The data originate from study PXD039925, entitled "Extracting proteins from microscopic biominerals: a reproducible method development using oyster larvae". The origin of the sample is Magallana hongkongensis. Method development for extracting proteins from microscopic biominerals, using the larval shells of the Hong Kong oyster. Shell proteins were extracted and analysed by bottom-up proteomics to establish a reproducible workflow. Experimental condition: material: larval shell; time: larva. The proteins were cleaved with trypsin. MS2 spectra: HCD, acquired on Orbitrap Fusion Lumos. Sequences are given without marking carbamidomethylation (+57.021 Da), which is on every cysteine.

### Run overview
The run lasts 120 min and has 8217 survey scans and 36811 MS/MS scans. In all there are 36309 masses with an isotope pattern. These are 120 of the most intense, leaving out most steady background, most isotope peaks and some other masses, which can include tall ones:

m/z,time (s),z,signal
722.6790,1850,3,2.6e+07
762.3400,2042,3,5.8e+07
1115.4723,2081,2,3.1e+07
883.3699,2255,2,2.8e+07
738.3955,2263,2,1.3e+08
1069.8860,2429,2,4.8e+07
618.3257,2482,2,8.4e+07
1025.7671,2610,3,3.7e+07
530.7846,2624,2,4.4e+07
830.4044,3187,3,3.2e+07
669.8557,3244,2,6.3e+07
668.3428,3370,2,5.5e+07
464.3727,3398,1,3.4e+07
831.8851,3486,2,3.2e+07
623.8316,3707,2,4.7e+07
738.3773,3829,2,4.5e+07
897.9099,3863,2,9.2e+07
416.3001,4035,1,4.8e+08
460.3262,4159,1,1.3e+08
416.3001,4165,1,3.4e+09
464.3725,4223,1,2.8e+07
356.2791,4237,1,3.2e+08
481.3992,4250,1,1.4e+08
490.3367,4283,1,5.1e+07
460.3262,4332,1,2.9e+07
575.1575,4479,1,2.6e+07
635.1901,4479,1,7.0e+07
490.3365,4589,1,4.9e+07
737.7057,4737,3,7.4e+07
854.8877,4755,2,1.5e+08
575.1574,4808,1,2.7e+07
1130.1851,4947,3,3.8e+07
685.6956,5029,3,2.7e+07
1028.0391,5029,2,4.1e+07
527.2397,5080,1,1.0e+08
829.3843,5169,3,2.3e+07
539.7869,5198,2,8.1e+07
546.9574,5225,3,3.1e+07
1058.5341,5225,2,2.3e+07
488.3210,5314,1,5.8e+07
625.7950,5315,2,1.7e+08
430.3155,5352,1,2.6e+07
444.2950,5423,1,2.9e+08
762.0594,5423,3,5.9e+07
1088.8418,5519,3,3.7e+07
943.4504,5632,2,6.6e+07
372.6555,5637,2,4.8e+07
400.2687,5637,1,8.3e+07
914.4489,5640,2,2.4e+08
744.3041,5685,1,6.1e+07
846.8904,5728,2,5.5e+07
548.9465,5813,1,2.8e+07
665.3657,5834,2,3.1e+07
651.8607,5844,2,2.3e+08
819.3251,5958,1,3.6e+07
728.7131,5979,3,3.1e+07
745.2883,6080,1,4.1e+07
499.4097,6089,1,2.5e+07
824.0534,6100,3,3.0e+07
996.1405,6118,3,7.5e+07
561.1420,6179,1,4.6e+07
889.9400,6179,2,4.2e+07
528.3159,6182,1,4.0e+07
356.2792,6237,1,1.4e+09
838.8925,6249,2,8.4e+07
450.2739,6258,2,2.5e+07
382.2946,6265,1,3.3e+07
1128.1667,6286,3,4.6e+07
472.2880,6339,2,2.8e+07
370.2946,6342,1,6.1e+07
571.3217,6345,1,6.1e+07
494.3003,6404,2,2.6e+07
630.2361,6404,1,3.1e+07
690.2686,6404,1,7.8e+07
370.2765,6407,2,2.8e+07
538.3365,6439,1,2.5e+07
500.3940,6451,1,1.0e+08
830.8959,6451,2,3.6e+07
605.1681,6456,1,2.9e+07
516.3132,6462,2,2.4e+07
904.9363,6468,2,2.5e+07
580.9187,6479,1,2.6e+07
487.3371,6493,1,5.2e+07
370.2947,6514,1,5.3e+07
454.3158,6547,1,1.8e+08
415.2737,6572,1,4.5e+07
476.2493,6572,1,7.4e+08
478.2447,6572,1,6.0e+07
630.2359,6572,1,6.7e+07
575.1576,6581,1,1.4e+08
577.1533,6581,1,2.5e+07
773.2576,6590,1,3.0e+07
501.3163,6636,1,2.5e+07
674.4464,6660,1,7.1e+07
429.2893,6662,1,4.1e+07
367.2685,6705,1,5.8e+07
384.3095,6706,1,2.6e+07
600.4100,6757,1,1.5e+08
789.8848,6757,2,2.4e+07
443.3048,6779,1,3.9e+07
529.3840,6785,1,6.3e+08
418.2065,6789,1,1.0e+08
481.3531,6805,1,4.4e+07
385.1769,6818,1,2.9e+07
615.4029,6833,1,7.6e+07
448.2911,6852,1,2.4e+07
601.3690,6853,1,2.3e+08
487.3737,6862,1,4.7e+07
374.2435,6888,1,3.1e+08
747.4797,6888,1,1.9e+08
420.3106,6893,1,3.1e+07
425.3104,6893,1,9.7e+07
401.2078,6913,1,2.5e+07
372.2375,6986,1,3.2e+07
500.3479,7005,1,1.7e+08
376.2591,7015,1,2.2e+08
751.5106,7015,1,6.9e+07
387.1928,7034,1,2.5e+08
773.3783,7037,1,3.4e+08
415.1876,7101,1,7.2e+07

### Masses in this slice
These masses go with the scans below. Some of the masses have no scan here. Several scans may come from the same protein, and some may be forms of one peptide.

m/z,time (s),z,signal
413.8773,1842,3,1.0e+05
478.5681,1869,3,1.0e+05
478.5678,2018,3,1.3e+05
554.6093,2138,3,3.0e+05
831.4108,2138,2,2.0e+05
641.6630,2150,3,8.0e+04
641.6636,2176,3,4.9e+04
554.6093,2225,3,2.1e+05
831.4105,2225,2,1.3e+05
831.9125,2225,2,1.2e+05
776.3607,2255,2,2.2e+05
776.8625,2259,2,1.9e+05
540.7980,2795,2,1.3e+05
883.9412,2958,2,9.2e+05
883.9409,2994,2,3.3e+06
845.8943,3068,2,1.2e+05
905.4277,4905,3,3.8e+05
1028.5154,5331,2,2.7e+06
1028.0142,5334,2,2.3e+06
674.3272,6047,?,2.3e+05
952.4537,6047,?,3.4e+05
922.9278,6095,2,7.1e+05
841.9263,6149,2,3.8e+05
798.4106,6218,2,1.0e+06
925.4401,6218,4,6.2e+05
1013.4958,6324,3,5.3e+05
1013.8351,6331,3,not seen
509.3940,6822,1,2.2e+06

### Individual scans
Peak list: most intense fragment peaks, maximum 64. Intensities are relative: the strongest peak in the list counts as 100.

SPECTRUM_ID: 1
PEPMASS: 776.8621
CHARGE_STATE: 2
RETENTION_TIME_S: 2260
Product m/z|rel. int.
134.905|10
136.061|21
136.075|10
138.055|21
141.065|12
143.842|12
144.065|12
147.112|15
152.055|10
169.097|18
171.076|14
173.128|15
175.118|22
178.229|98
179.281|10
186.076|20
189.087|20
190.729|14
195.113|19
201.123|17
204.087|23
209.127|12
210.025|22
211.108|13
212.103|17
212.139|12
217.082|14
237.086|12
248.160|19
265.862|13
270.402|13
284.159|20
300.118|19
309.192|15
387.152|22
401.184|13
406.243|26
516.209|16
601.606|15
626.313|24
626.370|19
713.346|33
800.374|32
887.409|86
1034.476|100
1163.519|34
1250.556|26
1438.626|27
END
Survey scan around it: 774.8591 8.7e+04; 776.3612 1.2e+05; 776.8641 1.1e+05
Peak assignments: 147.11 (y1), 171.08 (internal-ST-H2O), 173.13 (a2), 189.09 (internal-ST), 201.12 (b2), 217.08 (internal-SE), 248.16 (y2), 284.16 (b3-H2O), 626.31 (y6), 713.35 (y7), 800.37 (y8), 887.41 (y9), 1034.48 (y10), 1163.52 (y11), 1250.56 (y12), 1438.63 (y14)
Peptide call: ISTSEFSSSSGSFTK with an M+1 precursor - 0.99
Protein: C1q domain-containing protein (A0A8W8L896, Magallana gigas)

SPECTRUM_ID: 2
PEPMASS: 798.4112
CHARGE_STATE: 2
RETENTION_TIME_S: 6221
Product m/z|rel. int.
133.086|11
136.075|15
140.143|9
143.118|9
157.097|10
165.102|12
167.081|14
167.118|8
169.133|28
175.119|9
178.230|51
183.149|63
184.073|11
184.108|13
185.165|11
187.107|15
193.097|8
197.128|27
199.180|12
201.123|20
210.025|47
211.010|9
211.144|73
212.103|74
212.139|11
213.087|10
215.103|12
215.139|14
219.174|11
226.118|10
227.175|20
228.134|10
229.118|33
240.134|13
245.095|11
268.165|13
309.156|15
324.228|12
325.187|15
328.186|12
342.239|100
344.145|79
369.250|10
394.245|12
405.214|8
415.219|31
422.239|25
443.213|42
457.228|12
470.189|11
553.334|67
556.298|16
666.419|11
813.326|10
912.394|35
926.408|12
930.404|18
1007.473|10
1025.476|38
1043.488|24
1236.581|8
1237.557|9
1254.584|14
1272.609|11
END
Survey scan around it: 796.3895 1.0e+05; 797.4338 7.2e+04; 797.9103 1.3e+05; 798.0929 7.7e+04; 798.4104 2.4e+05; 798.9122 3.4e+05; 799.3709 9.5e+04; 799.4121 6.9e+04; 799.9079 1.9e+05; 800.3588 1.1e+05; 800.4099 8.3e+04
Peak assignments: 201.12 (a2), 227.18 (y2-H2O), 229.12 (b2), 309.16 (internal-PNP), 324.23 (y3-H2O), 325.19 (internal-LPN), 328.19 (internal-DVI), 342.24 (y3), 344.15 (b3), 415.22 (a4), 422.24 (internal-LPNP), 443.21 (b4), 457.23 (internal-EDVI), 553.33 (y5), 556.30 (b5), 666.42 (y6), 912.39 (b9-H2O), 930.40 (b9), 1025.48 (b10-H2O), 1043.49 (b10), 1236.58 (b12-H2O), 1237.56 (b12-NH3), 1254.58 (b12)
Peptide call: VEDVIDDGSLPNPLL - 0.99
Protein: C1q domain-containing protein (A0A8W8L896, Magallana gigas)

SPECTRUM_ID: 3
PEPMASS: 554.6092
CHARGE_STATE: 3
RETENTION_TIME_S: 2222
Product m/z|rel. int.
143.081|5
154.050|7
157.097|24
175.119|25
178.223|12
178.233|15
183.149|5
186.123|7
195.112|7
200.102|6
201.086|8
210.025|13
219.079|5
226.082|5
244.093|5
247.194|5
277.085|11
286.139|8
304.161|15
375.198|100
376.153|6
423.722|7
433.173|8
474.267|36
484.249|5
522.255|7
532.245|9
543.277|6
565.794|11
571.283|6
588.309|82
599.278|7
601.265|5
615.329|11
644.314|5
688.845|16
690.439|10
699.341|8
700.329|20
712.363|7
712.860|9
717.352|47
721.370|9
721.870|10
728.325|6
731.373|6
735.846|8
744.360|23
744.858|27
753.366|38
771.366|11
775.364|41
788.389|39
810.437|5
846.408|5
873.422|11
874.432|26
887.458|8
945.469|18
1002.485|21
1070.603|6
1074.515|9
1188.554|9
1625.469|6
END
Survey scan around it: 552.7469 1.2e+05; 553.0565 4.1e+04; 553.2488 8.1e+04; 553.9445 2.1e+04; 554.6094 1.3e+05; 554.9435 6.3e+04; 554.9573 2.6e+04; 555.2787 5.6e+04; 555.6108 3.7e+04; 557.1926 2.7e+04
Peak assignments: 157.10 (b2), 175.12 (y1), 201.09 (internal-AE), 226.08 (internal-EN-H2O), 244.09 (internal-EN), 277.09 (internal-EM[+15.9949]), 286.14 (b3), 304.16 (y2), 375.20 (y3), 376.15 (internal-VEM[+15.9949]), 433.17 (b4), 474.27 (y4), 532.25 (b5), 565.79 (y10^2+), 571.28 (y5-NH3), 588.31 (y5), 615.33 (y11^2+), 644.31 (b12^2+), 688.85 (y12^2+), 699.34 (y6-H2O), 700.33 (y6-NH3), 717.35 (y6), 721.37 (y13-CH4SO^2+), 721.87 (y13-CH4SO^2+ M+1), 735.85 (b14-NH3^2+), 744.36 (b14^2+), 744.86 (y13-NH3^2+), 753.37 (y13^2+), 771.37 (y7-NH3), 775.36 (b7), 788.39 (y7), 810.44 (b8-CH4SO), 874.43 (b8), 887.46 (y8), 945.47 (b9), 1002.49 (y9), 1074.52 (b10), 1188.55 (b11)
Peptide call: GVEM[+15.9949]VKDVAENVAER - 0.99
Protein: C1q domain-containing protein (A0A8W8L896, Magallana gigas)

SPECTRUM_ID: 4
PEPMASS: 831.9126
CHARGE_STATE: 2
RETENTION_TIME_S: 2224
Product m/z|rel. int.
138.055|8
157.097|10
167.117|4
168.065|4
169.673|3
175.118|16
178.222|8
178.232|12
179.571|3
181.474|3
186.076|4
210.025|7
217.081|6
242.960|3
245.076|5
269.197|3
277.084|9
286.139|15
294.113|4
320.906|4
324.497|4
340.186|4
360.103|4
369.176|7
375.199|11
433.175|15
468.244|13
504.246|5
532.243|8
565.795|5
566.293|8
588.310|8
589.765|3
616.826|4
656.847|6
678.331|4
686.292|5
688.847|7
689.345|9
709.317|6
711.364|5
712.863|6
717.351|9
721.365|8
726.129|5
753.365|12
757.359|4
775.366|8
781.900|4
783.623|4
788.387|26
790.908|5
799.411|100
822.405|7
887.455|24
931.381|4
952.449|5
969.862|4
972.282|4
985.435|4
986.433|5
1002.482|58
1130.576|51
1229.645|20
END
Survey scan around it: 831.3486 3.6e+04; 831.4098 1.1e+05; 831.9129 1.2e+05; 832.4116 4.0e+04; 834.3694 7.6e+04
Peak assignments: 157.10 (b2), 175.12 (y1), 277.08 (internal-EM[+15.9949]), 286.14 (b3), 369.18 (b4-CH4SO), 375.20 (y3), 433.18 (b4), 468.24 (b5-CH4SO), 504.25 (a5), 532.24 (b5), 565.80 (y10^2+), 566.29 (y10^2+ M+1), 588.31 (y5), 656.85 (y12-CH4SO^2+), 688.85 (y12^2+), 689.35 (y12^2+ M+1), 711.36 (b7-CH4SO), 717.35 (y6), 721.37 (y13-CH4SO^2+), 753.37 (y13^2+), 757.36 (b7-H2O), 775.37 (b7), 788.39 (y7), 799.41 (prec-CH4SO^2+), 822.41 (prec-H2O^2+), 887.46 (y8), 1002.48 (y9), 1130.58 (y10), 1229.65 (y11)
Peptide call: GVEM[+15.9949]VKDVAENVAER with an M+1 precursor - 0.99
Protein: C1q domain-containing protein (A0A8W8L896, Magallana gigas)

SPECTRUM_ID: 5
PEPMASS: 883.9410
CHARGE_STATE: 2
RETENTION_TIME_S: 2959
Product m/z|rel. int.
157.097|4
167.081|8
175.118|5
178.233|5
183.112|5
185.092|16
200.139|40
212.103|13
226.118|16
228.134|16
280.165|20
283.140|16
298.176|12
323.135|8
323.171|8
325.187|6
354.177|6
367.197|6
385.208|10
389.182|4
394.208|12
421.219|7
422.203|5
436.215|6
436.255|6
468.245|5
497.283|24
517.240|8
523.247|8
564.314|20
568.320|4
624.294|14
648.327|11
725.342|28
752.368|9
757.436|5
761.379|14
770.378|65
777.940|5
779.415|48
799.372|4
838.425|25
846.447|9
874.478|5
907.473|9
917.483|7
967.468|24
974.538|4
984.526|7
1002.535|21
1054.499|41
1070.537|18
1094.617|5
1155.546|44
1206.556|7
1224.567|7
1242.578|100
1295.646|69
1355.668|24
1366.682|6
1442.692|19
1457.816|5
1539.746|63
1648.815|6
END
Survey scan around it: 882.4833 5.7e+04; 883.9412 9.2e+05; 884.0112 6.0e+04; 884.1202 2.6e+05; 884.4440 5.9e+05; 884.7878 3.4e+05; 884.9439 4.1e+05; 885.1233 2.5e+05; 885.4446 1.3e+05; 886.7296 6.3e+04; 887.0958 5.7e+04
Peak assignments: 157.10 (internal-PS-CO), 167.08 (internal-PS-H2O), 175.12 (y1), 185.09 (internal-PS), 200.14 (a2), 228.13 (b2), 280.17 (internal-LPS-H2O), 298.18 (internal-LPS), 325.19 (b3), 385.21 (internal-PSIS), 394.21 (b4-H2O), 436.22 (y4), 523.25 (y5), 624.29 (y6), 725.34 (y7), 761.38 (y15-H2O^2+), 770.38 (y15^2+), 838.43 (y8), 967.47 (y9), 1054.50 (y10), 1155.55 (y11), 1224.57 (y12-H2O), 1242.58 (y12), 1355.67 (y13), 1442.69 (y14), 1539.75 (y15)
Peptide call: NLPSISTSELTTSSSSR - 0.99
Protein: a variant or close relative of C1q domain-containing protein (A0A8W8L896, Magallana gigas)

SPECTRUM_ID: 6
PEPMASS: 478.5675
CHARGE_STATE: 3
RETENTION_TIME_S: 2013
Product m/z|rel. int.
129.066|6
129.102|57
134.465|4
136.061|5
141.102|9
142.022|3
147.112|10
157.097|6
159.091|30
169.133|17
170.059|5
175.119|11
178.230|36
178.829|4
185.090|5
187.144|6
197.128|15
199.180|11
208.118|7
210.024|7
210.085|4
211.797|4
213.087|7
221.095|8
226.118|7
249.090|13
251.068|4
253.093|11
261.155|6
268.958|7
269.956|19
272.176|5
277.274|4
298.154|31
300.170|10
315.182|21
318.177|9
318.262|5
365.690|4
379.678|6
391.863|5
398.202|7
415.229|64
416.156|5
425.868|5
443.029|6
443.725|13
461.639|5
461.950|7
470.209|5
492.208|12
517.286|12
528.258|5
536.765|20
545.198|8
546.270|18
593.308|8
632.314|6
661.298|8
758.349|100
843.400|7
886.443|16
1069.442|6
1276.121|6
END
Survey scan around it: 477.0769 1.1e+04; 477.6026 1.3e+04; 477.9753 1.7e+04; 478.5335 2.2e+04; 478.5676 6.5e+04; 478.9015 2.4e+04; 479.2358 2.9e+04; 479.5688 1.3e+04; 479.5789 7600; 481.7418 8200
Peak assignments: 129.10 (y1-H2O), 147.11 (y1), 159.09 (immonium W), 185.09 (b2-CH4SO), 208.12 (y4^2+), 213.09 (internal-PD), 221.10 (a2), 249.09 (b2), 261.16 (y2), 272.18 (internal-IW-CO), 300.17 (internal-IW), 315.18 (internal-WK), 318.18 (y3), 379.68 (y7^2+), 398.20 (y4-NH3), 415.23 (y4), 443.73 (y8^2+), 536.77 (y9^2+), 546.27 (y5), 593.31 (y10^2+), 661.30 (y6), 758.35 (y7), 886.44 (y8)
Peptide call: M[+15.9949]TIWKPDMPGNK - 0.99
Protein: C1q domain-containing protein (A0A8W8L896, Magallana gigas)

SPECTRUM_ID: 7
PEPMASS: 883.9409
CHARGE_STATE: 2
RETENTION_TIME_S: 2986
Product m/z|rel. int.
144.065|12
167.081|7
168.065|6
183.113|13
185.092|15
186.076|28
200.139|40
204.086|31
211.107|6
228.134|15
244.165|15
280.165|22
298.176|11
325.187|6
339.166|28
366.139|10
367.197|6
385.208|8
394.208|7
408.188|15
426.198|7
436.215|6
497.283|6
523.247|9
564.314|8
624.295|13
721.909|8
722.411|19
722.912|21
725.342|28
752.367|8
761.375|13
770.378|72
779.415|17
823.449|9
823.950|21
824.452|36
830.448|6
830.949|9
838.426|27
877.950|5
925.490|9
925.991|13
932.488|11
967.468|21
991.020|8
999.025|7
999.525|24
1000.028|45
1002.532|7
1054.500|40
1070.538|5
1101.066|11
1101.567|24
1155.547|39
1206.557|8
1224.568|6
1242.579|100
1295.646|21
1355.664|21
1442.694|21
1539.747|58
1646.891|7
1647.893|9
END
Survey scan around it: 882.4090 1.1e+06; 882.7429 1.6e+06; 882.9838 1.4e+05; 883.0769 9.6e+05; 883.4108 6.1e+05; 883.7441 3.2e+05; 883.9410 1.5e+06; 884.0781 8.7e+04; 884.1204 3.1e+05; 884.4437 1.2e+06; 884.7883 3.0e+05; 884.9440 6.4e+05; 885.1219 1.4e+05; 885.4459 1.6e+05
The same precursor as scan 5 and at about the same time. Shared peaks include that scan's y9, y10, y11, y12, y13, y14, y15 and y15^2+.
Peak assignments: 167.08 (internal-PS-H2O), 185.09 (internal-PS), 200.14 (a2), 211.11 (b2-NH3), 228.13 (b2), 280.17 (internal-LPS-H2O), 298.18 (internal-LPS), 325.19 (b3), 385.21 (internal-PSIS), 394.21 (b4-H2O), 436.22 (y4), 523.25 (y5), 624.30 (y6), 725.34 (y7), 761.38 (y15-H2O^2+), 770.38 (y15^2+), 838.43 (y8), 967.47 (y9), 1054.50 (y10), 1155.55 (y11), 1224.57 (y12-H2O), 1242.58 (y12), 1355.66 (y13), 1442.69 (y14), 1539.75 (y15)
Peptide call: NLPSISTSELTTSSSSR - 0.99
Protein: a variant or close relative of C1q domain-containing protein (A0A8W8L896, Magallana gigas)

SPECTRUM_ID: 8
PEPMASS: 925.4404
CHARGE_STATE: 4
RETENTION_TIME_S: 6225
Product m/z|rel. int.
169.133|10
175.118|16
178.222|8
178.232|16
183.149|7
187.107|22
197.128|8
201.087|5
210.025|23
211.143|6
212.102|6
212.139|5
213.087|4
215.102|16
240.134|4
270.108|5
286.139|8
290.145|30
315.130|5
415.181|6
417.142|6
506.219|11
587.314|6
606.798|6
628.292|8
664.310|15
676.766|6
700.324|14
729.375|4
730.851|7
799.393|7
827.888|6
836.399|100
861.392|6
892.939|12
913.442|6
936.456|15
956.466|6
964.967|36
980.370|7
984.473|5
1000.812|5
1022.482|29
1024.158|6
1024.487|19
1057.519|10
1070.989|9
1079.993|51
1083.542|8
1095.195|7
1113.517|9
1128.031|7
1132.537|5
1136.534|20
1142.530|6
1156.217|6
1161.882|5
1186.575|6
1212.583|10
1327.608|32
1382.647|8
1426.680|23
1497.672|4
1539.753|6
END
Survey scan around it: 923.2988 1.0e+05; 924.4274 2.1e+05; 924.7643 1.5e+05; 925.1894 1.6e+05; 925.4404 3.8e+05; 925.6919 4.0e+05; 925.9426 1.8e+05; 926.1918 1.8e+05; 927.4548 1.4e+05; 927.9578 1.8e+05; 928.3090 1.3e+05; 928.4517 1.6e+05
Peak assignments: 175.12 (y1), 183.15 (internal-LP-CO), 187.11 (a2), 201.09 (internal-AE), 211.14 (internal-LP), 212.10 (internal-PN), 215.10 (b2), 286.14 (b3), 290.15 (y2), 315.13 (internal-AEN), 415.18 (b4), 506.22 (y4), 606.80 (b11^2+), 628.29 (b6), 664.31 (b12^2+), 730.85 (y13^2+), 836.40 (y15^2+), 892.94 (y16^2+), 936.46 (y17^2+), 964.97 (y18^2+), 984.47 (b9), 1022.48 (y19^2+), 1024.16 (y28^3+), 1024.49 (y28^3+ M+1), 1070.99 (y20-H2O^2+), 1079.99 (y20^2+), 1083.54 (b10), 1095.20 (y30^3+), 1128.03 (y21-NH3^2+), 1136.53 (y21^2+), 1161.88 (y32^3+), 1212.58 (b11), 1327.61 (b12), 1426.68 (b13), 1539.75 (b14)
Peptide call: DVAENVAERVEDVIDDGSLPNPLLSTDRGDTDDR with an M+1 precursor - 0.99
Protein: C1q domain-containing protein (A0A8W8L896, Magallana gigas)

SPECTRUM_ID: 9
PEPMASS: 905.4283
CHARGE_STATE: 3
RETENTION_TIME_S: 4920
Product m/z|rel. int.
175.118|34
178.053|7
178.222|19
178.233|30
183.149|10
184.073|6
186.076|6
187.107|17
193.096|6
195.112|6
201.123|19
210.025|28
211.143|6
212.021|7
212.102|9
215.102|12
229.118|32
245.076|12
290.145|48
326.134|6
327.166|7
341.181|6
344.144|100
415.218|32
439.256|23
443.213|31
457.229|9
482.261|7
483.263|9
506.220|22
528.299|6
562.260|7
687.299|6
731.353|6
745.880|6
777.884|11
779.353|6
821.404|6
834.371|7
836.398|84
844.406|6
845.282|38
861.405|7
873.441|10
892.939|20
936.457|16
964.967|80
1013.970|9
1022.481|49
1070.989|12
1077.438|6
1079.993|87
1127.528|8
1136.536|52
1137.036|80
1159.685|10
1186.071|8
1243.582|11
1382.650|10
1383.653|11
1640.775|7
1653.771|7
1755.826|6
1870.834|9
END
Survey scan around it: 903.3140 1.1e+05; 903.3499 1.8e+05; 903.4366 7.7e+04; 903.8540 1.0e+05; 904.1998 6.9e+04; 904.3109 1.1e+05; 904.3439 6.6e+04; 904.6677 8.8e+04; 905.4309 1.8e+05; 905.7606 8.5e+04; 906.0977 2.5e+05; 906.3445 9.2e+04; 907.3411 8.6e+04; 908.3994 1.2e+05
Relative to scan 2, this peptide measures about 1118.46 Da heavier. Recurring here: scan 2's b2, b3 and b4.
Peak assignments: 175.12 (y1), 183.15 (internal-LP-CO), 187.11 (internal-DV-CO), 201.12 (a2), 211.14 (internal-LP), 212.10 (internal-PN), 215.10 (internal-DV), 229.12 (b2), 245.08 (internal-ED), 290.15 (y2), 326.13 (b3-H2O), 344.14 (b3), 415.22 (a4), 443.21 (b4), 457.23 (internal-EDVI), 506.22 (y4), 779.35 (y14-NH3^2+), 834.37 (y7), 836.40 (y15^2+), 892.94 (y16^2+), 936.46 (y17^2+), 964.97 (y18^2+), 1013.97 (y19-NH3^2+), 1022.48 (y19^2+), 1070.99 (y20-H2O^2+), 1079.99 (y20^2+), 1127.53 (y21-H2O^2+), 1136.54 (y21^2+), 1137.04 (y21^2+ M+1), 1186.07 (y22^2+), 1243.58 (y23^2+), 1653.77 (y15-H2O)
Peptide call: VEDVIDDGSLPNPLLSTDRGDTDDR - 0.99
Protein: C1q domain-containing protein (A0A8W8L896, Magallana gigas)

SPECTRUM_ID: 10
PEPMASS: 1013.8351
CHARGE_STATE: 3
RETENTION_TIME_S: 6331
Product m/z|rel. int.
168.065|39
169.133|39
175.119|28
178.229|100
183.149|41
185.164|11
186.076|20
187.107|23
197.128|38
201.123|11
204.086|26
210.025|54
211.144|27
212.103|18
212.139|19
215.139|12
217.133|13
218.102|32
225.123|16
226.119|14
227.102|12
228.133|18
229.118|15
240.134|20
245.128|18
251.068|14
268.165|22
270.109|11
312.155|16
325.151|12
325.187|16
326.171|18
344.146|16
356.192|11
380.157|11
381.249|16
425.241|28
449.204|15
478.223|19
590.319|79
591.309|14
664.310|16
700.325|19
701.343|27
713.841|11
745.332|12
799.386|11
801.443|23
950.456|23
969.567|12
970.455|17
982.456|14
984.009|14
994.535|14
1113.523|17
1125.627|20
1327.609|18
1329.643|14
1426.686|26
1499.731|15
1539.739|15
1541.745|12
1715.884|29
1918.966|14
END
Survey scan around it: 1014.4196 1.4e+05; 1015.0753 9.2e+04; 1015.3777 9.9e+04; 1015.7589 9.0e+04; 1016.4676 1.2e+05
Peak assignments: 175.12 (y1), 187.11 (a2), 478.22 (y4), 591.31 (y5), 664.31 (b12^2+), 713.84 (b13^2+), 801.44 (y7), 994.54 (y9-H2O), 1125.63 (y10), 1327.61 (b12), 1426.69 (b13), 1499.73 (y14)
Peptide call: DVAENVAERVEDVIDDGSLPNPLLSTDR with an M+1 precursor - 0.90
Protein: C1q domain-containing protein (A0A8W8L896, Magallana gigas)

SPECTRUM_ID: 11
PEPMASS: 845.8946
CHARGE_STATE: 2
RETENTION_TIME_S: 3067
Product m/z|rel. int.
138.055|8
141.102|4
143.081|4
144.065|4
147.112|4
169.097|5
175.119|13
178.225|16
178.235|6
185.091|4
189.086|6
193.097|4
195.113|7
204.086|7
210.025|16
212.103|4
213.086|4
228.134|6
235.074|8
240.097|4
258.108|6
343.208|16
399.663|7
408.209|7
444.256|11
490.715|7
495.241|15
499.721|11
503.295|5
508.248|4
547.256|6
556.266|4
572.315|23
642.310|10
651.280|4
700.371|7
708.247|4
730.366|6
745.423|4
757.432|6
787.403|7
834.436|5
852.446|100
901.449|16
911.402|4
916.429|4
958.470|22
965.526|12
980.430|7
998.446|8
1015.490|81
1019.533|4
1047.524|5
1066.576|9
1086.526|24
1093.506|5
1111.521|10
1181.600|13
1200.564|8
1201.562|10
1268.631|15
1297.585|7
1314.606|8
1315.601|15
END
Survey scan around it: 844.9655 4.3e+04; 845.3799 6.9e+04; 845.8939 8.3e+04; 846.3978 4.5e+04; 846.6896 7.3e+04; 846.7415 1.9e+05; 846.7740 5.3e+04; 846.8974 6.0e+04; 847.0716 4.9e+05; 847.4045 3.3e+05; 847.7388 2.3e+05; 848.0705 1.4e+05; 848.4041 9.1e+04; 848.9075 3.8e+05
Peak assignments: 147.11 (y1), 189.09 (b2), 258.11 (b3-H2O), 408.21 (y4), 495.24 (y5), 642.31 (y6), 708.25 (b7-H2O), 834.44 (y8-H2O), 852.45 (y8), 965.53 (y9), 1066.58 (y10), 1181.60 (y11), 1268.63 (y12)
Peptide call: TSSM[+15.9949]SDTIPLFSSSSK - 0.99
Protein: C1q domain-containing protein (A0A8W8L896, Magallana gigas)

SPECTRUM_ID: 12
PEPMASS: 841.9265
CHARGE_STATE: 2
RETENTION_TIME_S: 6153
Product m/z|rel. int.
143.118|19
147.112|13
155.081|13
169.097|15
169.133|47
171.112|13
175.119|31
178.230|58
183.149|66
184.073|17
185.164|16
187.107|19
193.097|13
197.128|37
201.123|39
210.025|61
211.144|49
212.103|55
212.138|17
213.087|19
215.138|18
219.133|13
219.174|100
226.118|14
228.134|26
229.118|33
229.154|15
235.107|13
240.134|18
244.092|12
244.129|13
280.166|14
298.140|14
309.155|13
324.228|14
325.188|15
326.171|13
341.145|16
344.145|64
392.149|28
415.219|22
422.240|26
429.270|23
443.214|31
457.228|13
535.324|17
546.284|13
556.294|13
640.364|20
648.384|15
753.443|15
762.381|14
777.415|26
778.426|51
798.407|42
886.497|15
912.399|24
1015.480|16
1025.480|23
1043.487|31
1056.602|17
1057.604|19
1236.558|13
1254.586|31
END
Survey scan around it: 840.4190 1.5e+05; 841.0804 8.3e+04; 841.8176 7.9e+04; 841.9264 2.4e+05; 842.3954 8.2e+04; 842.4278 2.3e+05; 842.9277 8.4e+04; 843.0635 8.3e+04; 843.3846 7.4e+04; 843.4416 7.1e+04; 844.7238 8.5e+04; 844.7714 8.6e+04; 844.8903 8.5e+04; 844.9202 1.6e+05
Relative to scan 2, this peptide measures about 87.03 Da heavier. Shared peaks include scan 2's b2, b3, b4, b5, b10 and b12. Shifted by that mass: that scan's y3 to 429.27 (y4 here), y5 to 640.36 (y6 here), y6 to 753.44 (y7 here).
Peak assignments: 201.12 (a2), 219.13 (y2), 229.12 (b2), 309.16 (internal-PNP), 324.23 (internal-PLL), 325.19 (internal-LPN), 344.15 (b3), 415.22 (a4), 422.24 (internal-LPNP), 429.27 (y4), 443.21 (b4), 457.23 (internal-EDVI), 535.32 (internal-PNPLL), 556.29 (b5), 640.36 (y6), 753.44 (y7), 912.40 (b9-H2O), 1025.48 (b10-H2O), 1043.49 (b10), 1254.59 (b12)
Peptide call: VEDVIDDGSLPNPLLS - 0.99
Protein: C1q domain-containing protein (A0A8W8L896, Magallana gigas)

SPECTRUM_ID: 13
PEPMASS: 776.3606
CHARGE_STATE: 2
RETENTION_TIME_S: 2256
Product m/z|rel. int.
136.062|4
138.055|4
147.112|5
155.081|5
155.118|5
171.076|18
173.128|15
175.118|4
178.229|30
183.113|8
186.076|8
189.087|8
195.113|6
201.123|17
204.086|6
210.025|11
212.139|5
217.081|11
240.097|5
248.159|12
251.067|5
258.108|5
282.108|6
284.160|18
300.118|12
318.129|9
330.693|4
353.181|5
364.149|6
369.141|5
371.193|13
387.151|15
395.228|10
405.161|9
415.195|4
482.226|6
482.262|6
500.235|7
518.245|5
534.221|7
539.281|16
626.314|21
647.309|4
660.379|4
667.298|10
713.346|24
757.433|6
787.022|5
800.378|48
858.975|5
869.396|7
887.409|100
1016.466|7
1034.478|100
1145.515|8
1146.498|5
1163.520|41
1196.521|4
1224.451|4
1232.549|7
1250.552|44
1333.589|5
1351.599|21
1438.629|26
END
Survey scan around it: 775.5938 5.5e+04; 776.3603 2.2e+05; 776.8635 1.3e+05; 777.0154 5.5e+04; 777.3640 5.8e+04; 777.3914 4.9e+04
Peak assignments: 147.11 (y1), 171.08 (internal-ST-H2O), 173.13 (a2), 183.11 (b2-H2O), 189.09 (internal-ST), 201.12 (b2), 217.08 (internal-SE), 248.16 (y2), 284.16 (b3-H2O), 300.12 (internal-TSE-H2O), 318.13 (internal-TSE), 364.15 (internal-SEF), 371.19 (b4-H2O), 395.23 (y3), 405.16 (internal-STSE), 482.26 (y4), 500.24 (b5-H2O), 518.25 (b5), 539.28 (y5), 626.31 (y6), 667.30 (y13-H2O^2+), 713.35 (y7), 800.38 (y8), 869.40 (y9-H2O), 887.41 (y9), 1016.47 (y10-H2O), 1034.48 (y10), 1145.52 (y11-H2O), 1146.50 (y11-NH3), 1163.52 (y11), 1232.55 (y12-H2O), 1250.55 (y12), 1333.59 (y13-H2O), 1351.60 (y13), 1438.63 (y14)
Peptide call: ISTSEFSSSSGSFTK - 0.99
Protein: C1q domain-containing protein (A0A8W8L896, Magallana gigas)

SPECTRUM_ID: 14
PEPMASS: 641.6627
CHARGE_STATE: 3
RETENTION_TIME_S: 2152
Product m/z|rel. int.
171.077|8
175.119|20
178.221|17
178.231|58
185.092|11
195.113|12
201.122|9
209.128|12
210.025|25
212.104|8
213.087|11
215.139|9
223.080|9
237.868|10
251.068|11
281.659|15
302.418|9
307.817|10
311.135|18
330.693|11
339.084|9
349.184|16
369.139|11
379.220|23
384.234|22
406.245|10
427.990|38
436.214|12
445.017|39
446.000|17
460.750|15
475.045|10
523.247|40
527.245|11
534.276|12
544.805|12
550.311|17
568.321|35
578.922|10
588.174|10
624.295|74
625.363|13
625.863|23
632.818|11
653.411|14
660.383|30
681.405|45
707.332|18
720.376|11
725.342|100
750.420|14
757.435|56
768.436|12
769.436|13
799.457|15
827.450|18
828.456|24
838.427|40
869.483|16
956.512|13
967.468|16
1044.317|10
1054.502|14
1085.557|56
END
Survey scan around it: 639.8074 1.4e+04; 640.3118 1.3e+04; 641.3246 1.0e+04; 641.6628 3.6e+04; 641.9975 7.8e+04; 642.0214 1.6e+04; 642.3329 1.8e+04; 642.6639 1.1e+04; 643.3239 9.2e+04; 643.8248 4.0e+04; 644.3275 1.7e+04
Compared with scan 5, the neutral mass is about 156.10 Da heavier. Recurring here: scan 5's y1, y4, y5, y6, y7, y8, y9 and y10. Shifted by that mass: scan 5's b2 to 384.23 (b3 here).
Peak assignments: 175.12 (y1), 185.09 (internal-PS), 201.12 (internal-SI), 215.14 (internal-LT), 349.18 (y3), 384.23 (b3), 436.21 (y4), 523.25 (y5), 534.28 (b10-H2O^2+), 550.31 (b5-H2O), 568.32 (b5), 624.30 (y6), 653.41 (a6), 681.41 (b6), 707.33 (y7-H2O), 725.34 (y7), 750.42 (b7-H2O), 768.44 (b7), 838.43 (y8), 869.48 (b8), 956.51 (b9), 967.47 (y9), 1054.50 (y10), 1085.56 (b10)
Peptide call: RNLPSISTSELTTSSSSR - 0.99
Protein: a variant or close relative of C1q domain-containing protein (A0A8W8L896, Magallana gigas)

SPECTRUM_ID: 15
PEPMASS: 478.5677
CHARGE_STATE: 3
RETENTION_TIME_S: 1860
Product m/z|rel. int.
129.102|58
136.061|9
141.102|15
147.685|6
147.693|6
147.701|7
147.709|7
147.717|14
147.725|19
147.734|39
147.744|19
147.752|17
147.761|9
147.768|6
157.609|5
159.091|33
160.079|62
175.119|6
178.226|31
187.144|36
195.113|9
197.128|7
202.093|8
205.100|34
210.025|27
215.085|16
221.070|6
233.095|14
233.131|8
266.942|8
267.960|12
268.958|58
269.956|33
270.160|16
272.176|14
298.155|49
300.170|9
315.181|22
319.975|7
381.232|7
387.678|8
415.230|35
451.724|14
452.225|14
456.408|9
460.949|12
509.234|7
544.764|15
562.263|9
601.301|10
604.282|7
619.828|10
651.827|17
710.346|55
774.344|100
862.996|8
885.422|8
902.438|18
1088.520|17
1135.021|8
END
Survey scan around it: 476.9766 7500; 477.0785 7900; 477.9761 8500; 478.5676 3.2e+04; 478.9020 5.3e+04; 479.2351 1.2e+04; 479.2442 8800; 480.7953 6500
Peak assignments: 129.10 (y1-H2O), 159.09 (immonium W), 205.10 (a2), 215.09 (b2-H2O), 233.10 (b2), 387.68 (y7^2+), 415.23 (y4), 451.72 (y8^2+), 452.23 (y8^2+ M+1), 544.76 (y9^2+), 562.26 (y5), 601.30 (y10^2+), 619.83 (y11-CH4SO^2+), 651.83 (y11^2+), 710.35 (y7-CH4SO), 774.34 (y7), 885.42 (y8-NH3), 902.44 (y8), 1088.52 (y9)
Peptide call: MTIWKPDM[+15.9949]PGNK - 0.99
Protein: C1q domain-containing protein (A0A8W8L896, Magallana gigas)

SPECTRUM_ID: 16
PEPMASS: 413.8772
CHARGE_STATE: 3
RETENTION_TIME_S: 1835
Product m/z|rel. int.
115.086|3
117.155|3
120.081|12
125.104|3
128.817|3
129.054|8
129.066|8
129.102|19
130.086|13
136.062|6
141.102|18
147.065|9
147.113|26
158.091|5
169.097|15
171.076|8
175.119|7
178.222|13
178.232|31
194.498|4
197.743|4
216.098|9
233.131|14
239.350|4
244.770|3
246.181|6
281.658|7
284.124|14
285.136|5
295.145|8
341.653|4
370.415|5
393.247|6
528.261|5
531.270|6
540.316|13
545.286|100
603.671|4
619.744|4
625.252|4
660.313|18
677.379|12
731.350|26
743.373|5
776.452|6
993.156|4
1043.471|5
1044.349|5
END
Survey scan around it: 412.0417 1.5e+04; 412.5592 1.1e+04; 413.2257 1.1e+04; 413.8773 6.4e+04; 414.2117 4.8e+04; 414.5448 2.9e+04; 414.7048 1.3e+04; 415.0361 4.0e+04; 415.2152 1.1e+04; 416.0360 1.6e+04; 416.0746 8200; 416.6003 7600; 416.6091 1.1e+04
Peak assignments: 120.08 (immonium F), 129.10 (y1-H2O), 130.09 (y1-NH3), 147.11 (y1), 216.10 (b2), 246.18 (y2), 341.65 (b6-H2O^2+), 393.25 (y3), 531.27 (internal-VHFF), 540.32 (y4), 677.38 (y5), 776.45 (y6)
Peptide call: TNTM[+15.9949]VHFFVK - 0.99
Protein: C1q domain-containing protein (A0A8W8L896, Magallana gigas)

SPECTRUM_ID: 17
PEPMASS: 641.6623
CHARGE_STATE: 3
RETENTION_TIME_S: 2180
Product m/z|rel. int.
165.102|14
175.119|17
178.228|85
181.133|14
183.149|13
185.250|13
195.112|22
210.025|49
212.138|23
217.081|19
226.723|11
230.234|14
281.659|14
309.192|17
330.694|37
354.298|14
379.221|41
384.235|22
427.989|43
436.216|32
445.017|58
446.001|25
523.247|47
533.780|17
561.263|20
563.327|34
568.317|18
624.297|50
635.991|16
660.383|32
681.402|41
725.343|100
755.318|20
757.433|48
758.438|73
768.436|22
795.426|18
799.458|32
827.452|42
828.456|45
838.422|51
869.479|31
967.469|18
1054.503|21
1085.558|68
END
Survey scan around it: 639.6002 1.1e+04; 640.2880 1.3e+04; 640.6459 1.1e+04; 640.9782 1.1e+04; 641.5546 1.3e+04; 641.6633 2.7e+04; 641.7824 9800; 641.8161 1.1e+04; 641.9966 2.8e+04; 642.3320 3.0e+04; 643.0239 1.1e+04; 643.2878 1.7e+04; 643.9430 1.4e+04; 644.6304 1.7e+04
The same precursor as scan 14 and at about the same time. Shared peaks include that scan's y1, y4, y5, y6, y7, y8, y9 and y10.
Peak assignments: 175.12 (y1), 384.24 (b3), 436.22 (y4), 523.25 (y5), 568.32 (b5), 624.30 (y6), 635.99 (prec-NH3^3+), 681.40 (b6), 725.34 (y7), 768.44 (b7), 838.42 (y8), 869.48 (b8), 967.47 (y9), 1054.50 (y10), 1085.56 (b10)
Peptide call: RNLPSISTSELTTSSSSR - 0.99
Protein: a variant or close relative of C1q domain-containing protein (A0A8W8L896, Magallana gigas)

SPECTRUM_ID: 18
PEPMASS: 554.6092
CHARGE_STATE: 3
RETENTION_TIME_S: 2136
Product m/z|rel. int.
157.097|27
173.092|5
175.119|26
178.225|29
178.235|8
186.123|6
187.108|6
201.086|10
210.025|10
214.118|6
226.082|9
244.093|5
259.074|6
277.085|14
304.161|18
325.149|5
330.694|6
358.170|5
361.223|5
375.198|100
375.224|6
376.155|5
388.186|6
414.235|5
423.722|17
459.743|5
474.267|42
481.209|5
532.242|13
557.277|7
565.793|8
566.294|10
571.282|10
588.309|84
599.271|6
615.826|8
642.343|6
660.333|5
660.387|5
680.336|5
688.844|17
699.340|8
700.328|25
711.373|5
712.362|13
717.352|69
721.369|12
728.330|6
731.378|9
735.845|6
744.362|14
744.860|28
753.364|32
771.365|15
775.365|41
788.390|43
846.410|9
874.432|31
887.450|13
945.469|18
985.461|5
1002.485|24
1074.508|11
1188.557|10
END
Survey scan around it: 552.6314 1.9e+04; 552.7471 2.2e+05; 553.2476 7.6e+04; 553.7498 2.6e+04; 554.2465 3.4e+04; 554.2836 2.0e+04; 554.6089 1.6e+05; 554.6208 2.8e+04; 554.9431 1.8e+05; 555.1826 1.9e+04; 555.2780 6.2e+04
The same precursor as scan 3. Recurring here: scan 3's y5, y6, y7, y8, y9, y10^2+, y12^2+ and y13^2+.
Peak assignments: 157.10 (b2), 173.09 (internal-AE-CO), 175.12 (y1), 186.12 (internal-NV-CO), 201.09 (internal-AE), 214.12 (internal-NV), 226.08 (internal-EN-H2O), 244.09 (internal-EN), 259.07 (internal-EM[+15.9949]-H2O), 277.09 (internal-EM[+15.9949]), 304.16 (y2), 358.17 (y3-NH3), 375.20 (y3), 376.16 (internal-VEM[+15.9949]), 388.19 (b7^2+), 414.24 (internal-KDVA), 474.27 (y4), 532.24 (b5), 557.28 (y10-NH3^2+), 565.79 (y10^2+), 566.29 (y10^2+ M+1), 571.28 (y5-NH3), 588.31 (y5), 660.33 (b6), 680.34 (y12-NH3^2+), 688.84 (y12^2+), 699.34 (y6-H2O), 700.33 (y6-NH3), 717.35 (y6), 721.37 (y13-CH4SO^2+), 735.85 (b14-NH3^2+), 744.36 (b14^2+), 753.36 (y13^2+), 771.37 (y7-NH3), 775.37 (b7), 788.39 (y7), 874.43 (b8), 887.45 (y8), 945.47 (b9), 985.46 (y9-NH3), 1002.49 (y9), 1074.51 (b10), 1188.56 (b11)
Peptide call: GVEM[+15.9949]VKDVAENVAER - 0.99
Protein: C1q domain-containing protein (A0A8W8L896, Magallana gigas)

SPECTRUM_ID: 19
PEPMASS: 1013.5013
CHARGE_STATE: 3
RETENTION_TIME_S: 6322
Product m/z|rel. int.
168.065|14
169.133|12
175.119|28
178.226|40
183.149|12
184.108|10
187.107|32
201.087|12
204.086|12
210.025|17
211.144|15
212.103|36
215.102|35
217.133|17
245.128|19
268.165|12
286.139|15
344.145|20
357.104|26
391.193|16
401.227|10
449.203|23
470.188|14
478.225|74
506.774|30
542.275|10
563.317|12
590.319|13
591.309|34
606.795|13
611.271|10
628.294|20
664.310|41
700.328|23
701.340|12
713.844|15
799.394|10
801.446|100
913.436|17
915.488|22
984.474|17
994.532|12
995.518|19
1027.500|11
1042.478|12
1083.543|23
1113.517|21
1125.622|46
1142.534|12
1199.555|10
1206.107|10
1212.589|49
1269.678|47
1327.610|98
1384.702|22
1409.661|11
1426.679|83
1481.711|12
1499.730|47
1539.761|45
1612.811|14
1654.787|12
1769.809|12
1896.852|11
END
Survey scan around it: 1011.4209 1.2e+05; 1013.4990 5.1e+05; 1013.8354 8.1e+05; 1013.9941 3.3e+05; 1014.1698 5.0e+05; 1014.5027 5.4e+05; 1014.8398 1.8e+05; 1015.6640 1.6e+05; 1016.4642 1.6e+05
Peak assignments: 175.12 (y1), 183.15 (internal-LP-CO), 184.11 (internal-PN-CO), 187.11 (a2), 201.09 (internal-AE), 211.14 (internal-LP), 212.10 (internal-PN), 215.10 (b2), 286.14 (b3), 344.15 (internal-VED), 391.19 (y3), 401.23 (y7^2+), 478.23 (y4), 506.77 (y9^2+), 542.28 (b10^2+), 563.32 (y10^2+), 591.31 (y5), 606.80 (b11^2+), 611.27 (b6-NH3), 628.29 (b6), 664.31 (b12^2+), 713.84 (b13^2+), 801.45 (y7), 915.49 (y8), 984.47 (b9), 994.53 (y9-H2O), 995.52 (y9-NH3), 1083.54 (b10), 1125.62 (y10), 1206.11 (y22^2+), 1212.59 (b11), 1269.68 (y12), 1327.61 (b12), 1384.70 (y13), 1409.66 (b13-NH3), 1426.68 (b13), 1481.71 (y14-H2O), 1499.73 (y14), 1539.76 (b14), 1612.81 (y15), 1654.79 (b15), 1769.81 (b16), 1896.85 (b18-NH3)
Peptide call: DVAENVAERVEDVIDDGSLPNPLLSTDR - 0.99
Protein: C1q domain-containing protein (A0A8W8L896, Magallana gigas)

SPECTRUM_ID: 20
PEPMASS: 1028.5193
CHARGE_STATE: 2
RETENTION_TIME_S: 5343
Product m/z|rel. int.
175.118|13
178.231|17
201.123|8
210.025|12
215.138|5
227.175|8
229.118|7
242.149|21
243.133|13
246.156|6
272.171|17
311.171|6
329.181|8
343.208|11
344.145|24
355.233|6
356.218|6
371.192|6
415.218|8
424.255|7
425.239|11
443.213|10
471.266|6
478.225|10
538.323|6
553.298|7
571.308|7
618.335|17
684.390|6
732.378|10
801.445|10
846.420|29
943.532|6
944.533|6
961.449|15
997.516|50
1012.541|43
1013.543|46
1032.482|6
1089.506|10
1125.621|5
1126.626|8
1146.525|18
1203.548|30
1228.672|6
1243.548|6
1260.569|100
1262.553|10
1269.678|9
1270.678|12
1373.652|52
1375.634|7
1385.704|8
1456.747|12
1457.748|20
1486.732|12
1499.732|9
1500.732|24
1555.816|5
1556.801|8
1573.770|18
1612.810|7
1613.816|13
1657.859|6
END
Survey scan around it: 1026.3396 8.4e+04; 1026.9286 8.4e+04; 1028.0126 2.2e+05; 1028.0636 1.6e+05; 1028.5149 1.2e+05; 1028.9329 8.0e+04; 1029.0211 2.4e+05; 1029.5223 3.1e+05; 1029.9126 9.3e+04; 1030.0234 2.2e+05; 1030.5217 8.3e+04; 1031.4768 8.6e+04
Peak assignments: 175.12 (y1), 201.12 (a2), 229.12 (b2), 344.15 (b3), 415.22 (a4), 443.21 (b4), 478.23 (y4), 801.45 (y7), 1012.54 (y9), 1013.54 (y9 M+1), 1125.62 (y10), 1126.63 (y10 M+1), 1269.68 (y12), 1270.68 (y12 M+1), 1499.73 (y14), 1500.73 (y14 M+1), 1612.81 (y15), 1613.82 (y15 M+1)
Peptide call: VEDVIDDGSLPNPLLSTDR with an M+1 precursor - 0.99
Protein: C1q domain-containing protein (A0A8W8L896, Magallana gigas)

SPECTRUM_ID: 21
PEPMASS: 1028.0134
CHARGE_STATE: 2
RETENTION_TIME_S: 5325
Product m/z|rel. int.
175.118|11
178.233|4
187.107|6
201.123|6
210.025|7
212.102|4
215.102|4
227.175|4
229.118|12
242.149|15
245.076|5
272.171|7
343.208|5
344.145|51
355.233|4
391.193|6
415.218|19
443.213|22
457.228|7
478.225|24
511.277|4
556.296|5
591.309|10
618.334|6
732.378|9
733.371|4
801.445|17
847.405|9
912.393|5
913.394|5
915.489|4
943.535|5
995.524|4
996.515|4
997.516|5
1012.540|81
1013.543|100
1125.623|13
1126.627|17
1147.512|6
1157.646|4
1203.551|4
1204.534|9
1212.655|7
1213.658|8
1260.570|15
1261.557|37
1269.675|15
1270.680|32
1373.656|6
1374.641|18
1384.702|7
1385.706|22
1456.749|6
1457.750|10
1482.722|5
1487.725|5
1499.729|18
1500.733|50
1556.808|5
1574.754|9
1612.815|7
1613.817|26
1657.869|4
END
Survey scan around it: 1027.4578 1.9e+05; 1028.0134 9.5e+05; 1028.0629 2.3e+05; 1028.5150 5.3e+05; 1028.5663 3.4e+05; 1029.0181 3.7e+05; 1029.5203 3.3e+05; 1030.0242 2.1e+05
Compared with scan 12, this peptide measures about 372.17 Da heavier. The peaks in common include scan 12's b2, b3, b4 and b5. Moved by the same mass: scan 12's y2 to 591.31 (y5 here), y4 to 801.45 (y7 here), y6 to 1012.54 (y9 here), y7 to 1125.62 (y10 here).
Peak assignments: 175.12 (y1), 201.12 (a2), 229.12 (b2), 344.15 (b3), 391.19 (y3), 415.22 (a4), 443.21 (b4), 457.23 (internal-EDVI), 478.23 (y4), 556.30 (b5), 591.31 (y5), 801.45 (y7), 912.39 (b9-H2O), 913.39 (b9-H2O M+1), 915.49 (y8), 1012.54 (y9), 1013.54 (y9 M+1), 1125.62 (y10), 1126.63 (y10 M+1), 1212.66 (y11), 1213.66 (y11 M+1), 1269.68 (y12), 1384.70 (y13), 1499.73 (y14), 1612.82 (y15)
Peptide call: VEDVIDDGSLPNPLLSTDR - 0.99
Protein: C1q domain-containing protein (A0A8W8L896, Magallana gigas)

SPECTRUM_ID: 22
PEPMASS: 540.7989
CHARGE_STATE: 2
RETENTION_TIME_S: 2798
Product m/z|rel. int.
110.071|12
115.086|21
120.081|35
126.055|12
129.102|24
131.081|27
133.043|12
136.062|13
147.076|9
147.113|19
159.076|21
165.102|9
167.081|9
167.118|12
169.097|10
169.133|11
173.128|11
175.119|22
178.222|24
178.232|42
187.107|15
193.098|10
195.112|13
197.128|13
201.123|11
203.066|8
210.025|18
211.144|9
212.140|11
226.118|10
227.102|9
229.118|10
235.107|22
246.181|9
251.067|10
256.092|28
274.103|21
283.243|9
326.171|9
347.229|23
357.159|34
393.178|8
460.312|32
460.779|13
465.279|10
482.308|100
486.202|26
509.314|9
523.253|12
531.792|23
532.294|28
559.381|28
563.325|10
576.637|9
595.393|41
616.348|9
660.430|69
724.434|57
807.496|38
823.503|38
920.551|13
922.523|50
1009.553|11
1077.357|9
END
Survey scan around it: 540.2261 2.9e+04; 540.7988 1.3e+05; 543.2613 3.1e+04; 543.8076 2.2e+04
Peak assignments: 120.08 (immonium F), 129.10 (y1-H2O), 131.08 (a2), 147.11 (y1), 159.08 (b2), 246.18 (y2), 256.09 (b3-H2O), 274.10 (b3), 347.23 (y3), 460.31 (y4), 531.79 (prec-H2O^2+), 532.29 (prec-H2O^2+ M+1), 559.38 (y5), 660.43 (y6), 807.50 (y7), 922.52 (y8), 1009.55 (y9)
Peptide call: ASDFTVITVK - 0.99
Protein: C1q domain-containing protein (A0A8W8L896, Magallana gigas)

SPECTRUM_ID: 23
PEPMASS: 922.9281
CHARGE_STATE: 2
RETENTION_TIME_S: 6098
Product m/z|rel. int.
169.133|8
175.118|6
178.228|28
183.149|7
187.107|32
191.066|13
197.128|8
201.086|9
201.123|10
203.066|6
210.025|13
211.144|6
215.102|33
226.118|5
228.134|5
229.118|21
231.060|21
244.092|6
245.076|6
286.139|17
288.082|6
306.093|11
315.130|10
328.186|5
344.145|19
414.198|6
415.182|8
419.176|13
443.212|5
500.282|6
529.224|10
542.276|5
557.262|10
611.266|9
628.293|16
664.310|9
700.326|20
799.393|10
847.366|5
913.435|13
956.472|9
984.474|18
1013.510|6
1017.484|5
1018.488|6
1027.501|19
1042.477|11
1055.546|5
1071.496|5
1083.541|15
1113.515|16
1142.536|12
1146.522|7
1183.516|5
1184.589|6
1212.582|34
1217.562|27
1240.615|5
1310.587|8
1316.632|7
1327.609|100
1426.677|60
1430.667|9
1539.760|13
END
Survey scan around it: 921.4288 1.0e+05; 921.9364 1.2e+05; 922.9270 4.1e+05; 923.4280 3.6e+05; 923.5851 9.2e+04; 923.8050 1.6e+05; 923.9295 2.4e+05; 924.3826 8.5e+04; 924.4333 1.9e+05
Relative to scan 19, this peptide measures about 1193.64 Da lighter. The peaks in common include scan 19's b9, b10, b10^2+, b11, b12, b12^2+, b13 and b14. Shifted by that mass: that scan's y13 to 191.07 (y2 here), y14 to 306.09 (y3 here), y15 to 419.18 (y4 here).
Peak assignments: 187.11 (a2), 191.07 (y2), 201.09 (internal-AE), 201.12 (internal-VE-CO), 203.07 (internal-DD-CO), 215.10 (b2), 229.12 (internal-VE), 231.06 (internal-DD), 244.09 (internal-EN), 245.08 (internal-ED), 286.14 (b3), 288.08 (y3-H2O), 306.09 (y3), 315.13 (internal-AEN), 328.19 (internal-DVI), 344.15 (internal-VED), 414.20 (internal-VAEN), 415.18 (b4), 419.18 (y4), 443.21 (internal-VEDV), 529.22 (b5), 542.28 (b10^2+), 611.27 (b6-NH3), 628.29 (b6), 664.31 (b12^2+), 956.47 (a9), 984.47 (b9), 1017.48 (y9), 1018.49 (y9 M+1), 1055.55 (a10), 1083.54 (b10), 1146.52 (y10), 1184.59 (a11), 1212.58 (b11), 1217.56 (y11), 1310.59 (b12-NH3), 1316.63 (y12), 1327.61 (b12), 1426.68 (b13), 1430.67 (y13), 1539.76 (b14)
Peptide call: DVAENVAERVEDVIDDG - 0.99
Protein: C1q domain-containing protein (A0A8W8L896, Magallana gigas)

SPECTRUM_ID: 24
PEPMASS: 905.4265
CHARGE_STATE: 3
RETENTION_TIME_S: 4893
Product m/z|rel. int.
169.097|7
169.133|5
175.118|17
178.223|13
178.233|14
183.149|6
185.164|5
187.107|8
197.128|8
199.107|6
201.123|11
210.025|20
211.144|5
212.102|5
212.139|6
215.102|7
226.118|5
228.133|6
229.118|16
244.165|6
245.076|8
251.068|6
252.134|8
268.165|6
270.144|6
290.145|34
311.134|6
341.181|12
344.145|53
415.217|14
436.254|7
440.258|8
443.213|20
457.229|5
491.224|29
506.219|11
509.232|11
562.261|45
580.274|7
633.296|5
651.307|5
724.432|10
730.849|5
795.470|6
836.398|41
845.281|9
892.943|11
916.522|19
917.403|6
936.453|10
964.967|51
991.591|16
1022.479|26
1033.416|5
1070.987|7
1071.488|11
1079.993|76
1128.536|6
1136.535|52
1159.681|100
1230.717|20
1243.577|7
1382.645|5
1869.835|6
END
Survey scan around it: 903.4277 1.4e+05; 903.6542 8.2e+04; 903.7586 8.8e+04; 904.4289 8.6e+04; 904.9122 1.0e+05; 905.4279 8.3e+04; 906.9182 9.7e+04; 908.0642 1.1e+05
The same precursor as scan 9 and at about the same time. Shared peaks include that scan's y15^2+, y16^2+, y17^2+, y18^2+, y19^2+, y20^2+, y21^2+ and y23^2+.
Peak assignments: 175.12 (y1), 183.15 (internal-LP-CO), 187.11 (internal-DV-CO), 201.12 (a2), 211.14 (internal-LP), 212.10 (internal-PN), 215.10 (internal-DV), 229.12 (b2), 245.08 (internal-ED), 290.15 (y2), 344.15 (b3), 415.22 (a4), 443.21 (b4), 457.23 (internal-EDVI), 506.22 (y4), 730.85 (y13^2+), 836.40 (y15^2+), 892.94 (y16^2+), 936.45 (y17^2+), 964.97 (y18^2+), 1022.48 (y19^2+), 1033.42 (y9-NH3), 1070.99 (y20-H2O^2+), 1071.49 (y20-NH3^2+), 1079.99 (y20^2+), 1136.54 (y21^2+), 1243.58 (y23^2+)
Peptide call: VEDVIDDGSLPNPLLSTDRGDTDDR - 0.99
Protein: C1q domain-containing protein (A0A8W8L896, Magallana gigas)

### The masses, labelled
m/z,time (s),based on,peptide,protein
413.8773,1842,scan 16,TNTM[+15.9949]VHFFVK,C1q domain-containing protein (A0A8W8L896)
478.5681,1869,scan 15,MTIWKPDM[+15.9949]PGNK,C1q domain-containing protein (A0A8W8L896)
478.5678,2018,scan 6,M[+15.9949]TIWKPDMPGNK,C1q domain-containing protein (A0A8W8L896)
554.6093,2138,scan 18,GVEM[+15.9949]VKDVAENVAER,C1q domain-containing protein (A0A8W8L896)
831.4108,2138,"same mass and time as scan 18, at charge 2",GVEM[+15.9949]VKDVAENVAER,C1q domain-containing protein (A0A8W8L896)
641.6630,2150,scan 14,RNLPSISTSELTTSSSSR,a variant or close relative of C1q domain-containing protein (A0A8W8L896)
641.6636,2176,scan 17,RNLPSISTSELTTSSSSR,a variant or close relative of C1q domain-containing protein (A0A8W8L896)
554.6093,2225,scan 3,GVEM[+15.9949]VKDVAENVAER,C1q domain-containing protein (A0A8W8L896)
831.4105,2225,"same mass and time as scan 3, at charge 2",GVEM[+15.9949]VKDVAENVAER,C1q domain-containing protein (A0A8W8L896)
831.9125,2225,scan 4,GVEM[+15.9949]VKDVAENVAER with an M+1 precursor,C1q domain-containing protein (A0A8W8L896)
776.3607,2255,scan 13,ISTSEFSSSSGSFTK,C1q domain-containing protein (A0A8W8L896)
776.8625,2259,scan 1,ISTSEFSSSSGSFTK with an M+1 precursor,C1q domain-containing protein (A0A8W8L896)
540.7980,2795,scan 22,ASDFTVITVK,C1q domain-containing protein (A0A8W8L896)
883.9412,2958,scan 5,NLPSISTSELTTSSSSR,a variant or close relative of C1q domain-containing protein (A0A8W8L896)
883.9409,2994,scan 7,NLPSISTSELTTSSSSR,a variant or close relative of C1q domain-containing protein (A0A8W8L896)
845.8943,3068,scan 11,TSSM[+15.9949]SDTIPLFSSSSK,C1q domain-containing protein (A0A8W8L896)
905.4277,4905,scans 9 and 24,VEDVIDDGSLPNPLLSTDRGDTDDR,C1q domain-containing protein (A0A8W8L896)
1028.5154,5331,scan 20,VEDVIDDGSLPNPLLSTDR with an M+1 precursor,C1q domain-containing protein (A0A8W8L896)
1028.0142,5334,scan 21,VEDVIDDGSLPNPLLSTDR,C1q domain-containing protein (A0A8W8L896)
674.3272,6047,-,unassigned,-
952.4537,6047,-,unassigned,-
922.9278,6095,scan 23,DVAENVAERVEDVIDDG,C1q domain-containing protein (A0A8W8L896)
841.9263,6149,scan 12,VEDVIDDGSLPNPLLS,C1q domain-containing protein (A0A8W8L896)
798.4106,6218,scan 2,VEDVIDDGSLPNPLL,C1q domain-containing protein (A0A8W8L896)
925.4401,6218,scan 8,DVAENVAERVEDVIDDGSLPNPLLSTDRGDTDDR with an M+1 precursor,C1q domain-containing protein (A0A8W8L896)
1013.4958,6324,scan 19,DVAENVAERVEDVIDDGSLPNPLLSTDR,C1q domain-containing protein (A0A8W8L896)
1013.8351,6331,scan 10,DVAENVAERVEDVIDDGSLPNPLLSTDR with an M+1 precursor,C1q domain-containing protein (A0A8W8L896)
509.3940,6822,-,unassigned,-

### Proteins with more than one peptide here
- Scans 1, 2, 3, 4, 5, 6, 7, 8, 9, 10, 11, 12, 13, 14, 15, 16, 17, 18, 19, 20, 21, 22, 23 and 24: 15 peptides of C1q domain-containing protein (A0A8W8L896, Magallana gigas) or of its close relatives.